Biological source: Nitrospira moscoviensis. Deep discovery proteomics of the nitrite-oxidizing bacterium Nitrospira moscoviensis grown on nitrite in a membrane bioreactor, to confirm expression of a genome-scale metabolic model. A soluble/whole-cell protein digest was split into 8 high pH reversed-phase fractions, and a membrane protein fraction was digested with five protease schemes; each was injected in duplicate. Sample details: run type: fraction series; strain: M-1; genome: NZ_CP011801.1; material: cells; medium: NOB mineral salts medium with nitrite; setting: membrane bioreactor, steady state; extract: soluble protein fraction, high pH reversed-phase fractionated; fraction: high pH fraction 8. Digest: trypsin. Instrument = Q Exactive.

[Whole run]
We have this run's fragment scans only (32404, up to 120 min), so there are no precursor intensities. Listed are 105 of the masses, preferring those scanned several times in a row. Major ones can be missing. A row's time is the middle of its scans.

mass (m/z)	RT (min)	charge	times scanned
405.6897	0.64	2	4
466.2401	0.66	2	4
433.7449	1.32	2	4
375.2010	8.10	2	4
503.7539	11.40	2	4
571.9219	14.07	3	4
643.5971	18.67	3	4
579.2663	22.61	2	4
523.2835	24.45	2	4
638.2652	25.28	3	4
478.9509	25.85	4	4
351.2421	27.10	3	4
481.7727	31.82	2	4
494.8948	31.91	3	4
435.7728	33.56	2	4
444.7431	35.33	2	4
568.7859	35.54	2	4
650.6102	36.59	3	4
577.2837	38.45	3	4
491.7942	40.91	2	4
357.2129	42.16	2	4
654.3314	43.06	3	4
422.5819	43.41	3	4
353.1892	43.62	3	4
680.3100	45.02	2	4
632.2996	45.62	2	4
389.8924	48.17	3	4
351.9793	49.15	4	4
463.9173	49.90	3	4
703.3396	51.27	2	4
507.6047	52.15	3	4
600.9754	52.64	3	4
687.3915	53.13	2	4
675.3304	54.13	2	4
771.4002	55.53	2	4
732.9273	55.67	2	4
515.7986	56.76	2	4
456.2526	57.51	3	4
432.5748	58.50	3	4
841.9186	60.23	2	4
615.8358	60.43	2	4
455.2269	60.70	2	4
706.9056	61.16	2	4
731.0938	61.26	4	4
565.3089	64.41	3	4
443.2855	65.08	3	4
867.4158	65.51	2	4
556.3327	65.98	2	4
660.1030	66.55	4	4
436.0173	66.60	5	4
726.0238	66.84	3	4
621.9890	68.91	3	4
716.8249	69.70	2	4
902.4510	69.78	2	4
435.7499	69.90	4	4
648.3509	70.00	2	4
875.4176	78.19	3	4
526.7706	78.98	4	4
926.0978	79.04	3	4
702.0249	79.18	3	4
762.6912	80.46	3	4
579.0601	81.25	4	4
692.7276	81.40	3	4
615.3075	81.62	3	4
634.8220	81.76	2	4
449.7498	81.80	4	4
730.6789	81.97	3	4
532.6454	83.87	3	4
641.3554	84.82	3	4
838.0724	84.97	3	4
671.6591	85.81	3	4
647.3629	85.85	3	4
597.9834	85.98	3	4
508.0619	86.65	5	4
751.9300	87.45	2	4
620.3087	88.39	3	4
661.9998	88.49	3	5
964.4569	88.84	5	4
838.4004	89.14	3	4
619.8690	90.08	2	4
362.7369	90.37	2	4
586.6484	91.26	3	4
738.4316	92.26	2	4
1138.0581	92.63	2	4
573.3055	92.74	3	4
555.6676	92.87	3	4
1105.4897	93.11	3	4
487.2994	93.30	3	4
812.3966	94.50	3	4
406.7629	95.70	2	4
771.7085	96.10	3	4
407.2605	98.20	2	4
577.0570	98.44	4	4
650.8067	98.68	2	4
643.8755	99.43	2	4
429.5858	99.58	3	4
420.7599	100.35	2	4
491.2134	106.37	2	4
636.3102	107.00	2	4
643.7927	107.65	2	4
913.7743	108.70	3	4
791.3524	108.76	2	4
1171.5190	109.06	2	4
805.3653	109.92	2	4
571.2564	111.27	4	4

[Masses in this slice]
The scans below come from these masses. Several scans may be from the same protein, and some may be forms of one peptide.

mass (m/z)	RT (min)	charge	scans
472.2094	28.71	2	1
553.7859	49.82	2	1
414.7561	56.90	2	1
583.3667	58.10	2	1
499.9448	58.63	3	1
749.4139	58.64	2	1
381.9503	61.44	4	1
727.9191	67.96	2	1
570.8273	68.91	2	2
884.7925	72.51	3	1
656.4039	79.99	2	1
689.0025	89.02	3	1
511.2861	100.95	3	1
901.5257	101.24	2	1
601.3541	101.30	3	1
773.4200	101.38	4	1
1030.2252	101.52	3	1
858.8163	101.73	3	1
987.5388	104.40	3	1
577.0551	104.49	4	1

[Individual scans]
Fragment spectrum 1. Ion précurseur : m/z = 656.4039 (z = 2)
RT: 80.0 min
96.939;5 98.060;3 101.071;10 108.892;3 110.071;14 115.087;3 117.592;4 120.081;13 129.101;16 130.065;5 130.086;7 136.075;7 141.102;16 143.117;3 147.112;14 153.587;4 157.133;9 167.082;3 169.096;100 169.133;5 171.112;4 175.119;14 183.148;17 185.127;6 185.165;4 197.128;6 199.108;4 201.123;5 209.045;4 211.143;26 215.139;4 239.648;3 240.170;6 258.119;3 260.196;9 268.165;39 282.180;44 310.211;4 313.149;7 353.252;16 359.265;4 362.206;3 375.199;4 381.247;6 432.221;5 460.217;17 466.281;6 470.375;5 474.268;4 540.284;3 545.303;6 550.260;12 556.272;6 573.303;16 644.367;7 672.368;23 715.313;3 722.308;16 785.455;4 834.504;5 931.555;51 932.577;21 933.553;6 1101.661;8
What it could be:
1) IPAVPTNFLVIK, probability 99%
Fragment annotation:
y1: 147.112
y2: 260.196
y3: 359.265
y7: 834.504
y8: 931.555
y8^2: 466.281
y10: 1101.661
b2: 211.143
b3: 282.180
b4: 381.247
y1-H2O: 129.101
y1-NH3: 130.086
a2: 183.148
a4: 353.252
PAV internal: 268.165
PTN internal: 313.149
NFL internal: 375.199
PTNF internal: 460.217
NFLV internal: 474.268
PTNFL internal: 573.303
PTNFLV internal: 672.368
imm F: 120.081

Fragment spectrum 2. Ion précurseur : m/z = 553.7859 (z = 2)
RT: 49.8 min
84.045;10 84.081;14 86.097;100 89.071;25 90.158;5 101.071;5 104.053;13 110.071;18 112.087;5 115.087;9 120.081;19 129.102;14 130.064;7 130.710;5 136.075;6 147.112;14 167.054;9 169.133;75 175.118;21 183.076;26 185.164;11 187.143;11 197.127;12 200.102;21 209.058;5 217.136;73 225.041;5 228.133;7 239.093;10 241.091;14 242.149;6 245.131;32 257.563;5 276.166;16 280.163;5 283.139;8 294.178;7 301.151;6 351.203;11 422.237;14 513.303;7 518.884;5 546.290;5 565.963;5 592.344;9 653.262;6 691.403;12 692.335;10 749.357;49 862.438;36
What it could be:
1) LMIGGMVETR, probability 99%
Fragment annotation:
y1: 175.118
y2: 276.166
y6: 692.335
y7: 749.357
y8: 862.438
b2: 245.131
a2: 217.136
IGG internal: 228.133
imm E-H2O: 84.045
imm L/I: 86.097
imm M: 104.053
imm R-NH3: 112.087
Another precursor seems to contribute: AQTIVAVAGFK, 2+, precursor 552.82. Ions: y1 147.112, b2 200.102, y2 294.178, b3 301.151, y3 351.203, y4 422.237, b5 513.303, y6 592.344

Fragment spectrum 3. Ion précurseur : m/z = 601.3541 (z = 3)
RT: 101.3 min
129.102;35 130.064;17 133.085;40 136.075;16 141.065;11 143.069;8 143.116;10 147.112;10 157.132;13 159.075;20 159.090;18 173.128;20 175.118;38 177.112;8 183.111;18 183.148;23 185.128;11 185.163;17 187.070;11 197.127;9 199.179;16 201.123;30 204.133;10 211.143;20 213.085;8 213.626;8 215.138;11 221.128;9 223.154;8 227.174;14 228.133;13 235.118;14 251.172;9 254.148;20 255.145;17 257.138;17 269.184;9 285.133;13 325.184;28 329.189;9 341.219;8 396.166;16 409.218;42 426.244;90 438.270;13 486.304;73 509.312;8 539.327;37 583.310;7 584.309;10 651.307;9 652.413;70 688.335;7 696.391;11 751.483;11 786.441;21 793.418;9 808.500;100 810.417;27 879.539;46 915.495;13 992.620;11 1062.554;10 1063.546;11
What it could be:
1) LSAVDPLNLAGVILPGPR, probability 99%
Fragment annotation:
y1: 175.118
y3: 329.189
y4: 426.244
y4^2: 213.626
y5: 539.327
y6: 652.413
y7: 751.483
y8: 808.500
y9: 879.539
y10: 992.620
b2: 201.123
b6: 583.310
b7: 696.391
y2-NH3: 255.145
y4-NH3: 409.218
b2-H2O: 183.111
b3-H2O: 254.148
a2: 173.128
SA-H2O internal: 141.065
LA-CO internal: 157.132
SA internal: 159.075
PL-CO internal: 183.148
LA internal: 185.128
IL-CO internal: 199.179
PL internal: 211.143
DP internal: 213.085
IL internal: 227.174
LN internal: 228.133
PLN internal: 325.184
LNL internal: 341.219
PLNL internal: 438.270

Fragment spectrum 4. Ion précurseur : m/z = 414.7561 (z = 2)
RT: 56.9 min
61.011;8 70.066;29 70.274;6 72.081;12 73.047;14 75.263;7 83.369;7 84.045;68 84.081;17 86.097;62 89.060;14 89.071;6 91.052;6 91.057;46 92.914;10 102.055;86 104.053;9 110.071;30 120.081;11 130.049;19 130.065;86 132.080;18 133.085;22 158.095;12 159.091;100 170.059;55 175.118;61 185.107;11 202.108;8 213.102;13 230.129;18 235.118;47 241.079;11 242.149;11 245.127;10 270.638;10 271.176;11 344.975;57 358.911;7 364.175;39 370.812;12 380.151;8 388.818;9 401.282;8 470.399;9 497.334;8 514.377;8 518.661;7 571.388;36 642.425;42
What it could be:
1) WAGLILR, probability 99%
Fragment annotation:
y1: 175.118
y3: 401.282
y5: 571.388
y6: 642.425
y2-NH3: 271.176
a2: 230.129
AGL internal: 242.149
imm L/I: 86.097
imm W: 159.091

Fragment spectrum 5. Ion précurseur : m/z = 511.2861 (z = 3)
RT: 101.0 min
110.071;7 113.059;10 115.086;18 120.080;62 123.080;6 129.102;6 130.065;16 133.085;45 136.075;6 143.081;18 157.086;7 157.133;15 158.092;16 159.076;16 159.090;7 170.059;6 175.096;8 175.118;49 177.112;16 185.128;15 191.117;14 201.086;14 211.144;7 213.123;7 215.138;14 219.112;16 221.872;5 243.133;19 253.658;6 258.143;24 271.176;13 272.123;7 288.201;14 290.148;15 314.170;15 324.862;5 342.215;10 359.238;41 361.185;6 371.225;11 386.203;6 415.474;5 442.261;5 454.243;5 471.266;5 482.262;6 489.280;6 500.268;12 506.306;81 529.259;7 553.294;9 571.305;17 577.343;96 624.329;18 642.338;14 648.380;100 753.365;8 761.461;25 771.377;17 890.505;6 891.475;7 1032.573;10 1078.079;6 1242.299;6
What it could be:
1) TGVLEAAEIAAFALR, probability 99%
Fragment annotation:
y1: 175.118
y2: 288.201
y3: 359.238
y4: 506.306
y4^2: 253.658
y5: 577.343
y6: 648.380
y7: 761.461
y8: 890.505
y10: 1032.573
b2: 159.076
b3: 258.143
b4: 371.225
b5: 500.268
b6: 571.305
b7: 642.338
b8: 771.377
y1-NH3: 158.092
y2-NH3: 271.176
y3-NH3: 342.215
y4-NH3: 489.280
b5-H2O: 482.262
b6-H2O: 553.294
b7-H2O: 624.329
AA-CO internal: 115.086
AA internal: 143.081
IA-CO internal: 157.133
IA internal: 185.128
AF-CO internal: 191.117
EA internal: 201.086
LE-CO internal: 215.138
AF internal: 219.112
LE internal: 243.133
EAA internal: 272.123
AAF internal: 290.148
LEA internal: 314.170
AAFA internal: 361.185
imm F: 120.080

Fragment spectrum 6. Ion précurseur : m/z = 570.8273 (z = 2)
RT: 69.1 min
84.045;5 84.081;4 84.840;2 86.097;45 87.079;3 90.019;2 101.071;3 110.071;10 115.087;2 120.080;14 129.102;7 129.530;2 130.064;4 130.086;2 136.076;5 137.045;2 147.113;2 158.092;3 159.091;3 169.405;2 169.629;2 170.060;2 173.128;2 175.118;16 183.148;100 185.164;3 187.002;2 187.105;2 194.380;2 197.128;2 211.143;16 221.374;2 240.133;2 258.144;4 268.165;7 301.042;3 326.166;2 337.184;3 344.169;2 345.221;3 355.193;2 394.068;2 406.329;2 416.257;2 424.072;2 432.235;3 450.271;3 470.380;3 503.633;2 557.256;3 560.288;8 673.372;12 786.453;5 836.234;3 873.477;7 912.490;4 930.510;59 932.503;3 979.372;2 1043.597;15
What it could be:
1) LPGVGQKSAQR, probability 75%
Fragment annotation:
y1: 175.118
y8: 873.477
y9: 930.510
b2: 211.143
b3: 268.165
y1-NH3: 158.092
y9-H2O: 912.490
a2: 183.148
imm Q-NH3: 84.045
imm K-NH3: 84.081
imm L/I: 86.097
imm Q: 101.071

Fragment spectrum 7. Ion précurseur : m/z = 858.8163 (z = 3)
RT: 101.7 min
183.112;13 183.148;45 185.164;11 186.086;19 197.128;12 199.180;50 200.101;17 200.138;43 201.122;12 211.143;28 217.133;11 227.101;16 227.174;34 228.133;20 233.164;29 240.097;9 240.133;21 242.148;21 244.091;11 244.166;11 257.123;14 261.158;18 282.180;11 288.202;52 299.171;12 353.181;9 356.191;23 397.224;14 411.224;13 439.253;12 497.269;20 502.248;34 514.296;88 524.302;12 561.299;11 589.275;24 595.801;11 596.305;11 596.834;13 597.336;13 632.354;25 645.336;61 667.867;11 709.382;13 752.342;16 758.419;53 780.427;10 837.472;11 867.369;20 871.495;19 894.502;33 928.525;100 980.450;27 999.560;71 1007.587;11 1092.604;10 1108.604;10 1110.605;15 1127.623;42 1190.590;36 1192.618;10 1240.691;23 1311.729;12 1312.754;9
What it could be:
1) NLQKPLAEIGQAALQAGLLMPELR, probability 99%
Fragment annotation:
y2: 288.202
y4: 514.296
y5: 645.336
y6: 758.419
y7: 871.495
y8: 928.525
y9: 999.560
y10: 1127.623
y11: 1240.691
y12: 1311.729
b2: 228.133
b3: 356.191
b8: 894.502
b9: 1007.587
b11^2: 596.834
b12^2: 632.354
b13^2: 667.867
y4-NH3: 497.269
a2: 200.138
PL-CO internal: 183.148
GQ internal: 186.086
LL-CO internal: 199.180
QA internal: 200.101
PL internal: 211.143
PE internal: 227.101
LL internal: 227.174
LQ internal: 242.148
GQA internal: 257.123
PLA internal: 282.180
IGQ internal: 299.171
PLAE internal: 411.224
PLAEI internal: 524.302
b11^2 isotope: 597.336

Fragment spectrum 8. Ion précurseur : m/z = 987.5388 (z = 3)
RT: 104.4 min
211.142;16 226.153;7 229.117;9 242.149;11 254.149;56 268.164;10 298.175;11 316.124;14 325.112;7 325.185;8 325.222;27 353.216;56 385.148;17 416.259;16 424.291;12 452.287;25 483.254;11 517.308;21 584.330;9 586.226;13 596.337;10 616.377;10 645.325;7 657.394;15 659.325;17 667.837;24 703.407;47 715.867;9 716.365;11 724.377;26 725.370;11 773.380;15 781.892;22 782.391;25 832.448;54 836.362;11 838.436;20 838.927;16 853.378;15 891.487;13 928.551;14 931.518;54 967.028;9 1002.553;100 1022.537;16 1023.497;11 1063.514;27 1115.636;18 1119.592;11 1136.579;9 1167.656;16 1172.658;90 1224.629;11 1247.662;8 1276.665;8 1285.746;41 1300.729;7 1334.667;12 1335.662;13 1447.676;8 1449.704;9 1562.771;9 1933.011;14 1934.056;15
What it could be:
1) IDPLTLHLTDQSNNLLGIAVESVTGAIR, probability 98%
Fragment annotation:
y4: 416.259
y5: 517.308
y6: 616.377
y7: 703.407
y8: 832.448
y9: 931.518
y10: 1002.553
y11: 1115.636
y12: 1172.658
y13: 1285.746
b2: 229.117
b10: 1119.592
b11: 1247.662
b14: 1562.771
b14^2: 781.892
b15^2: 838.436
b13-H2O^2: 715.867
b13-NH3^2: 716.365
b14-NH3^2: 773.380
a3: 298.175
PL internal: 211.142
GIA internal: 242.149
SNN internal: 316.124
b14^2 isotope: 782.391

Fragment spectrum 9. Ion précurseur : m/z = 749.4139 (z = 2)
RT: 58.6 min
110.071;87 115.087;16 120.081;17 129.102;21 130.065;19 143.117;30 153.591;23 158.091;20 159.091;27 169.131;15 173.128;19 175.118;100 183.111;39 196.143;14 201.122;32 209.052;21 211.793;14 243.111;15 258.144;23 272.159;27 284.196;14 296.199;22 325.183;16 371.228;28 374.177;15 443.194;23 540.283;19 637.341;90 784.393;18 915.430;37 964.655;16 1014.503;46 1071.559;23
What it could be:
1) VTLGIVMFPHGAQK, probability 90%
Fragment annotation:
y5: 540.283
y6: 637.341
y9: 1014.503
b2: 201.122
b4: 371.228
y1-H2O: 129.102
y2-NH3: 258.144
b2-H2O: 183.111
b3-H2O: 296.199
a2: 173.128
TLG internal: 272.159
LGI internal: 284.196
imm H: 110.071
imm F: 120.081

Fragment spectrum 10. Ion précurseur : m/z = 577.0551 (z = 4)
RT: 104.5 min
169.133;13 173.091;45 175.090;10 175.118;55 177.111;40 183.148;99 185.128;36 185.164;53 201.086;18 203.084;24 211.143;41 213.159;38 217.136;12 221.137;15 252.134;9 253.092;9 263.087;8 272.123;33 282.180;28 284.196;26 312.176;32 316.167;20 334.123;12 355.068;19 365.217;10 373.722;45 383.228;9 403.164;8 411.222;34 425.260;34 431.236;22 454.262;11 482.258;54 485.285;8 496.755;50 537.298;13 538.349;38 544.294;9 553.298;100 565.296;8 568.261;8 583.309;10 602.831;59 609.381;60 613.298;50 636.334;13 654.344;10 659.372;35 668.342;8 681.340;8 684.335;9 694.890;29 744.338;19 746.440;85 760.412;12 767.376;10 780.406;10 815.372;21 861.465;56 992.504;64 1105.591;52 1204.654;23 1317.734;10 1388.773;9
What it could be: not identified

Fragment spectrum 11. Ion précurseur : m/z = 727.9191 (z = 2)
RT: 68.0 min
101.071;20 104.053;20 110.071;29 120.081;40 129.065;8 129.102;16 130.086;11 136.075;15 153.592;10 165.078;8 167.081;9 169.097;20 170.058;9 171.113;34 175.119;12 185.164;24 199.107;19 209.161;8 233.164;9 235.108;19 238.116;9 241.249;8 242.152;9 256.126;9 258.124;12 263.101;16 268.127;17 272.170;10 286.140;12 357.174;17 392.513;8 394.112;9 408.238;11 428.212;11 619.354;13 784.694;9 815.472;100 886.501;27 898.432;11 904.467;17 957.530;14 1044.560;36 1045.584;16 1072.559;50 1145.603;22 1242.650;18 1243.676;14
What it could be:
1) IVPTSAAPVSLFPR, probability 90%
Fragment annotation:
y1: 175.119
y2: 272.170
y5: 619.354
y7: 815.472
y7^2: 408.238
y8: 886.501
y9: 957.530
y10: 1044.560
y11: 1145.603
a2: 185.164
PTS-H2O internal: 268.127
PTS internal: 286.140
PTSA internal: 357.174
PTSAA internal: 428.212
imm F: 120.081

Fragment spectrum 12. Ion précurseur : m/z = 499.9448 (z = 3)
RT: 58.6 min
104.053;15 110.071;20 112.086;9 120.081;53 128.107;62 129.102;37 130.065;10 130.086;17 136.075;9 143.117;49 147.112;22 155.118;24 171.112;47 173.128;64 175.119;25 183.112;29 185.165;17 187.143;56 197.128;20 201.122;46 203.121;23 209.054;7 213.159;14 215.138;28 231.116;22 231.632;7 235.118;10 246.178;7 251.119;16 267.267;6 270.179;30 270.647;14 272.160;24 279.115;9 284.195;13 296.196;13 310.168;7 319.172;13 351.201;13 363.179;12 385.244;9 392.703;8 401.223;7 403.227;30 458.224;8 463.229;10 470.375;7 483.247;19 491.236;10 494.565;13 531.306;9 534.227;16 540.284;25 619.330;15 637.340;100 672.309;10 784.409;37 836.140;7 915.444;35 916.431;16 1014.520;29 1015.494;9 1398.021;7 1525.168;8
Same neutral mass as scan 9, at another charge and at about the same time. Recurring here: that scan's b2, y5, y6 and y9.
What it could be:
1) VTLGIVMFPHGAQK, probability 99%
Fragment annotation:
y1: 147.112
y4: 403.227
y5: 540.284
y5^2: 270.647
y6: 637.340
y6^2: 319.172
y7: 784.409
y7^2: 392.703
y8: 915.444
y8^2: 458.224
y9: 1014.520
b2: 201.122
y1-H2O: 129.102
y1-NH3: 130.086
b2-H2O: 183.112
b3-H2O: 296.196
a2: 173.128
LG-CO internal: 143.117
LG internal: 171.112
IV-CO internal: 185.165
TL-CO internal: 187.143
TL-H2O internal: 197.128
VM-CO internal: 203.121
IV internal: 213.159
TL internal: 215.138
VM internal: 231.116
PH internal: 235.118
MF-CO internal: 251.119
GIV internal: 270.179
TLG internal: 272.160
MF internal: 279.115
LGI internal: 284.195
TLGI internal: 385.244
PHGAQ internal: 491.236
imm M: 104.053
imm H: 110.071
imm F: 120.081

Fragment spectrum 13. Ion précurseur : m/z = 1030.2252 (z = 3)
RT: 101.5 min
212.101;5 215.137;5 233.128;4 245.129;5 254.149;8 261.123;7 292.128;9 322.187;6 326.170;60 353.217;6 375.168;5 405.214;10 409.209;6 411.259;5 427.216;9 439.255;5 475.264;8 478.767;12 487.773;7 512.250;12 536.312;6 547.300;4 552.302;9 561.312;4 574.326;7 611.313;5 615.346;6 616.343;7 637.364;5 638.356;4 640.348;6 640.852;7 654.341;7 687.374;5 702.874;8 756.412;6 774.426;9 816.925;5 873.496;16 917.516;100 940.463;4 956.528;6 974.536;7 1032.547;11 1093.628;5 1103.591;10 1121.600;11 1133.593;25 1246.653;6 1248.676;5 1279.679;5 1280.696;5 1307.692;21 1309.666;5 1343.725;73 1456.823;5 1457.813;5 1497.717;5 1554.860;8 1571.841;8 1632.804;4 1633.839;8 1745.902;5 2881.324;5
What it could be:
1) LAHTITHVTFWPIDIPITDPFVVATGAR, probability 99%
Fragment annotation:
y5: 475.264
y6: 574.326
y9: 917.516
y10: 1032.547
y11: 1133.593
y13: 1343.725
y14: 1456.823
y15: 1571.841
b3: 322.187
b5: 536.312
b6: 637.364
b7: 774.426
b8: 873.496
b9: 974.536
b9^2: 487.773
b10: 1121.600
b10^2: 561.312
b11: 1307.692
b11^2: 654.341
b12^2: 702.874
b14^2: 816.925
b7-H2O: 756.412
b9-H2O: 956.528
b9-H2O^2: 478.767
b10-H2O: 1103.591
b10-H2O^2: 552.302
TI internal: 215.137
PF internal: 245.129
PID internal: 326.170
PITD internal: 427.216
PIDI internal: 439.255
WPID internal: 512.250
PFVVAT internal: 615.346
y14 isotope: 1457.813

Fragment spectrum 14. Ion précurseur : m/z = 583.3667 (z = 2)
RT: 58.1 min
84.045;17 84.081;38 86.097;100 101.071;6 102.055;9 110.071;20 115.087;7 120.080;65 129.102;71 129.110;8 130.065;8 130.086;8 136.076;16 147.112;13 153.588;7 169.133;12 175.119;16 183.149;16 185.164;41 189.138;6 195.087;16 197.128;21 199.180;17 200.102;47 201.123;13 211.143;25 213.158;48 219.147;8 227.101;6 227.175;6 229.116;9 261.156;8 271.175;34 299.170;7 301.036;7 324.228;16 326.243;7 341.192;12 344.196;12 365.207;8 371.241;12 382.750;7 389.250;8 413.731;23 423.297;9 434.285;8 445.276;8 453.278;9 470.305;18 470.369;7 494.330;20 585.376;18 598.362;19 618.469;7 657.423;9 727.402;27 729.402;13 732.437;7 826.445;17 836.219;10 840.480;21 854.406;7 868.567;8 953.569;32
What it could be:
1) LVLLEQPVVR, probability 99%
Fragment annotation:
y1: 175.119
y4: 470.305
y5: 598.362
y6: 727.402
y7: 840.480
y8: 953.569
b2: 213.158
b3: 326.243
y4-NH3: 453.278
a2: 185.164
imm E-H2O: 84.045
imm L/I: 86.097
imm Q: 101.071
imm E: 102.055

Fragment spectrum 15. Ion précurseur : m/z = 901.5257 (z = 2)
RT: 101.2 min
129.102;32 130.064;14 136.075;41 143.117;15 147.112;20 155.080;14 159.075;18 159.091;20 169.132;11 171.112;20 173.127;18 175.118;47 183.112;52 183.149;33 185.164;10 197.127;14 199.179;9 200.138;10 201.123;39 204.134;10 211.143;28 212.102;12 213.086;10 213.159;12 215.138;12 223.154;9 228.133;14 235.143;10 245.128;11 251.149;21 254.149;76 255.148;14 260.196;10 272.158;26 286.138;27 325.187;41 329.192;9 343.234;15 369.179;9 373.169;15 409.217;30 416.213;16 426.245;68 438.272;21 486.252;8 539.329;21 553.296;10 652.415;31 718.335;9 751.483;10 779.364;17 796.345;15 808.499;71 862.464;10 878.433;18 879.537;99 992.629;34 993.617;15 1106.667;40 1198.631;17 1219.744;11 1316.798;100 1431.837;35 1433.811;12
The same neutral mass as scan 3, at another charge and at about the same time. Shared peaks include scan 3's y3, y4, y5, y6, y7, y8, y9 and y10.
What it could be:
1) LSAVDPLNLAGVILPGPR, probability 99%
Fragment annotation:
y1: 175.118
y3: 329.192
y4: 426.245
y5: 539.329
y6: 652.415
y7: 751.483
y8: 808.499
y9: 879.537
y10: 992.629
y11: 1106.667
y12: 1219.744
y13: 1316.798
y14: 1431.837
b2: 201.123
b3: 272.158
b5: 486.252
y2-NH3: 255.148
y4-NH3: 409.217
b2-H2O: 183.112
b3-H2O: 254.149
a2: 173.127
AV-CO internal: 143.117
PG internal: 155.080
SA internal: 159.075
AV internal: 171.112
PL-CO internal: 183.149
VI-CO internal: 185.164
LN-CO internal: 200.138
PL internal: 211.143
DP internal: 213.086
VI internal: 213.159
LN internal: 228.133
AVD internal: 286.138
PLN internal: 325.187
SAVD internal: 373.169
PLNL internal: 438.272

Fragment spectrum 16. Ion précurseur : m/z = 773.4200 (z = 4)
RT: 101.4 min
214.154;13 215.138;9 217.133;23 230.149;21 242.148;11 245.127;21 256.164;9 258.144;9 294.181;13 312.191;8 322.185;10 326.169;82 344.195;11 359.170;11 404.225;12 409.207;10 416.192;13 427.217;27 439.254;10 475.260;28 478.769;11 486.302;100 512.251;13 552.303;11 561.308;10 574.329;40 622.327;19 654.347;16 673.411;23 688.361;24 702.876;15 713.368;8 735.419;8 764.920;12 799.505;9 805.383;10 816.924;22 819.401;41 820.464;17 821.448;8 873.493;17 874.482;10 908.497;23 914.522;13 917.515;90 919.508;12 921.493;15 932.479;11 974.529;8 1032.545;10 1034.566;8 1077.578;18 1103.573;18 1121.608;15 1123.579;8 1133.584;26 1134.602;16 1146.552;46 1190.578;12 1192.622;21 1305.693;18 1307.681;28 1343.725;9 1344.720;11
What it could be:
1) LAHTITHVTFWPIDIPITDPFVVATGAR at M+2, probability 99%
Fragment annotation:
y4: 404.225
y5: 475.260
y6: 574.329
y8: 820.464
y9: 917.515
y10: 1032.545
y11: 1133.584
y13: 1343.725
b3: 322.185
b8: 873.493
b9: 974.529
b10: 1121.608
b10^2: 561.308
b11: 1307.681
b11^2: 654.347
b12^2: 702.876
b14^2: 816.924
b9-H2O^2: 478.769
b10-H2O^2: 552.303
b19-H2O^2: 1077.578
PIT-H2O internal: 294.181
PIT internal: 312.191
PID internal: 326.169
PFV internal: 344.195
PITD internal: 427.217
PIDI internal: 439.254
WPID internal: 512.251
y13 isotope: 1344.720

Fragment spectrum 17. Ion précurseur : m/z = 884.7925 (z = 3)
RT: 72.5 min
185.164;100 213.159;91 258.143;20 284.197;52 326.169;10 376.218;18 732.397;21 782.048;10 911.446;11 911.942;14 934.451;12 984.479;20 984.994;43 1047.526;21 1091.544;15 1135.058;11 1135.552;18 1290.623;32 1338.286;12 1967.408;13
What it could be: unknown

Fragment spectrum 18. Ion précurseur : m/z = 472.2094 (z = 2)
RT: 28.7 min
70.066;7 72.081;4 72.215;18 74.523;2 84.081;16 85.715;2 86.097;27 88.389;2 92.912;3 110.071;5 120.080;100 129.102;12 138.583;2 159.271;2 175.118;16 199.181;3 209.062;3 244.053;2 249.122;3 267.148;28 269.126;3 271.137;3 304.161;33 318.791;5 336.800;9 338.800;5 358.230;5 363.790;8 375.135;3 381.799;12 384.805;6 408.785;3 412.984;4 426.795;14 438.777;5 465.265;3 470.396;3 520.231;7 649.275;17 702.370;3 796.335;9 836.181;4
What it could be:
1) FFETDER, probability 99%
Fragment annotation:
y1: 175.118
y2: 304.161
y4: 520.231
y5: 649.275
y6: 796.335
a2: 267.148
imm F: 120.080

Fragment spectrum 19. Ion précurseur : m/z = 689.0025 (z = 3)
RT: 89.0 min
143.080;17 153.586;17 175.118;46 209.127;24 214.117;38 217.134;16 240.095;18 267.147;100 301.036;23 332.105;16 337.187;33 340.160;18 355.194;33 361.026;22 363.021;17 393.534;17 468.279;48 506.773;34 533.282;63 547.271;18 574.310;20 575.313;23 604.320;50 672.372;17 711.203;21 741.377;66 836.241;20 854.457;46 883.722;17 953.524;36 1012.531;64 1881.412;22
What it could be:
1) FFDESGGMQLVLHAPFGGR, probability 90%
Fragment annotation:
y1: 175.118
y5: 533.282
y5^2: 267.147
y6: 604.320
y7: 741.377
y8: 854.457
y9: 953.524
DES internal: 332.105

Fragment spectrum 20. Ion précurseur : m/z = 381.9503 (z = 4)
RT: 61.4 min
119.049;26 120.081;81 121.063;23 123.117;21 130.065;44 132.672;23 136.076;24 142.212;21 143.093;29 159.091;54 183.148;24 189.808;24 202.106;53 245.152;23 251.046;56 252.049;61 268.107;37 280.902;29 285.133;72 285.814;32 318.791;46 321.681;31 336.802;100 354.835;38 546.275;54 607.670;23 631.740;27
What it could be:
1) FHPLIANWFHSR, probability 60%
Fragment annotation:
y4: 546.275
b2: 285.133
imm F: 120.081
imm W: 159.091

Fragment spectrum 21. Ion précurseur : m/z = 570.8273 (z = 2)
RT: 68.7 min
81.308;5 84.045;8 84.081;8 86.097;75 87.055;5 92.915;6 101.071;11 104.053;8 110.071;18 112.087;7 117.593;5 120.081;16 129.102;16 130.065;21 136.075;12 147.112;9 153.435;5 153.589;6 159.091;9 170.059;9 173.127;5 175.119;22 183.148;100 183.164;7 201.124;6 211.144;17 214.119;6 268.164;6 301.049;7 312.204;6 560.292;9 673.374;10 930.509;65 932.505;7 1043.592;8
What it could be:
1) LPGVGQKSAQR, probability 80%
Fragment annotation:
y1: 175.119
y9: 930.509
b2: 211.144
b3: 268.164
a2: 183.148
GVG internal: 214.119
imm Q-NH3: 84.045
imm K-NH3: 84.081
imm L/I: 86.097
imm Q: 101.071
imm R-NH3: 112.087

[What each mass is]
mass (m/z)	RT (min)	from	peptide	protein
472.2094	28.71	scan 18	FFETDER	DoxX family protein (A0A0K2G6I5)
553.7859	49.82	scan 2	LMIGGMVETR	Dipeptide epimerase (A0A0K2G907)
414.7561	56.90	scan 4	WAGLILR	DoxX family protein (A0A0K2G6I5)
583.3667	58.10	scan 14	LVLLEQPVVR	Dipeptide epimerase (A0A0K2G907)
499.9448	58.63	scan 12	VTLGIVMFPHGAQK	DoxX family protein (A0A0K2G6I5)
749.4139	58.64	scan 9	VTLGIVMFPHGAQK	DoxX family protein (A0A0K2G6I5)
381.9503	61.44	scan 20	FHPLIANWFHSR (uncertain)	Putative ATP-dependent DNA helicase Lhr (A0A0K2G950), if the peptide is right
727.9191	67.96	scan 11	IVPTSAAPVSLFPR	Putative ATP-dependent DNA helicase Lhr (A0A0K2G950)
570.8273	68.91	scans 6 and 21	LPGVGQKSAQR (uncertain)	recR, if the peptide is right
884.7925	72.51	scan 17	unknown	-
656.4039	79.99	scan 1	IPAVPTNFLVIK	Putative ATP-dependent DNA helicase Lhr (A0A0K2G950)
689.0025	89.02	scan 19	FFDESGGMQLVLHAPFGGR	Putative ATP-dependent DNA helicase Lhr (A0A0K2G950)
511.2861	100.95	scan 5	TGVLEAAEIAAFALR	Dipeptide epimerase (A0A0K2G907)
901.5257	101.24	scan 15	LSAVDPLNLAGVILPGPR	Putative ATP-dependent DNA helicase Lhr (A0A0K2G950)
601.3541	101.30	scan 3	LSAVDPLNLAGVILPGPR	Putative ATP-dependent DNA helicase Lhr (A0A0K2G950)
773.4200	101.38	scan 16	LAHTITHVTFWPIDIPITDPFVVATGAR at M+2	Dipeptide epimerase (A0A0K2G907)
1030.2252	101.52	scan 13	LAHTITHVTFWPIDIPITDPFVVATGAR	Dipeptide epimerase (A0A0K2G907)
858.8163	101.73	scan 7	NLQKPLAEIGQAALQAGLLMPELR	Putative ATP-dependent DNA helicase Lhr (A0A0K2G950)
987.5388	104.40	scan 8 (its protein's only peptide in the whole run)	IDPLTLHLTDQSNNLLGIAVESVTGAIR	General secretion pathway GspH domain-containing protein (A0A0K2GC39) (rests on one peptide)
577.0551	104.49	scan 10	unknown	-

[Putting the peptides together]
- Scans 1, 3, 7, 11, 15 and 19: 5 peptides of Putative ATP-dependent DNA helicase Lhr (NITMOv2_1042, A0A0K2G950). These scans cover residues 91-114, 664-682, 1169-1182 and 1396-1425 of its 1451 residues. Scan 20 may belong here too.
- Scans 2, 5, 13, 14 and 16: 4 peptides of Dipeptide epimerase (NITMOv2_1001, A0A0K2G907). These scans cover residues 4-31, 218-227, 275-289 and 294-303 of its 368 residues.
- Scans 4, 9, 12 and 18: 3 peptides of DoxX family protein (NITMOv2_0010, A0A0K2G6I5). These scans cover residues 4-31 of its 148 residues.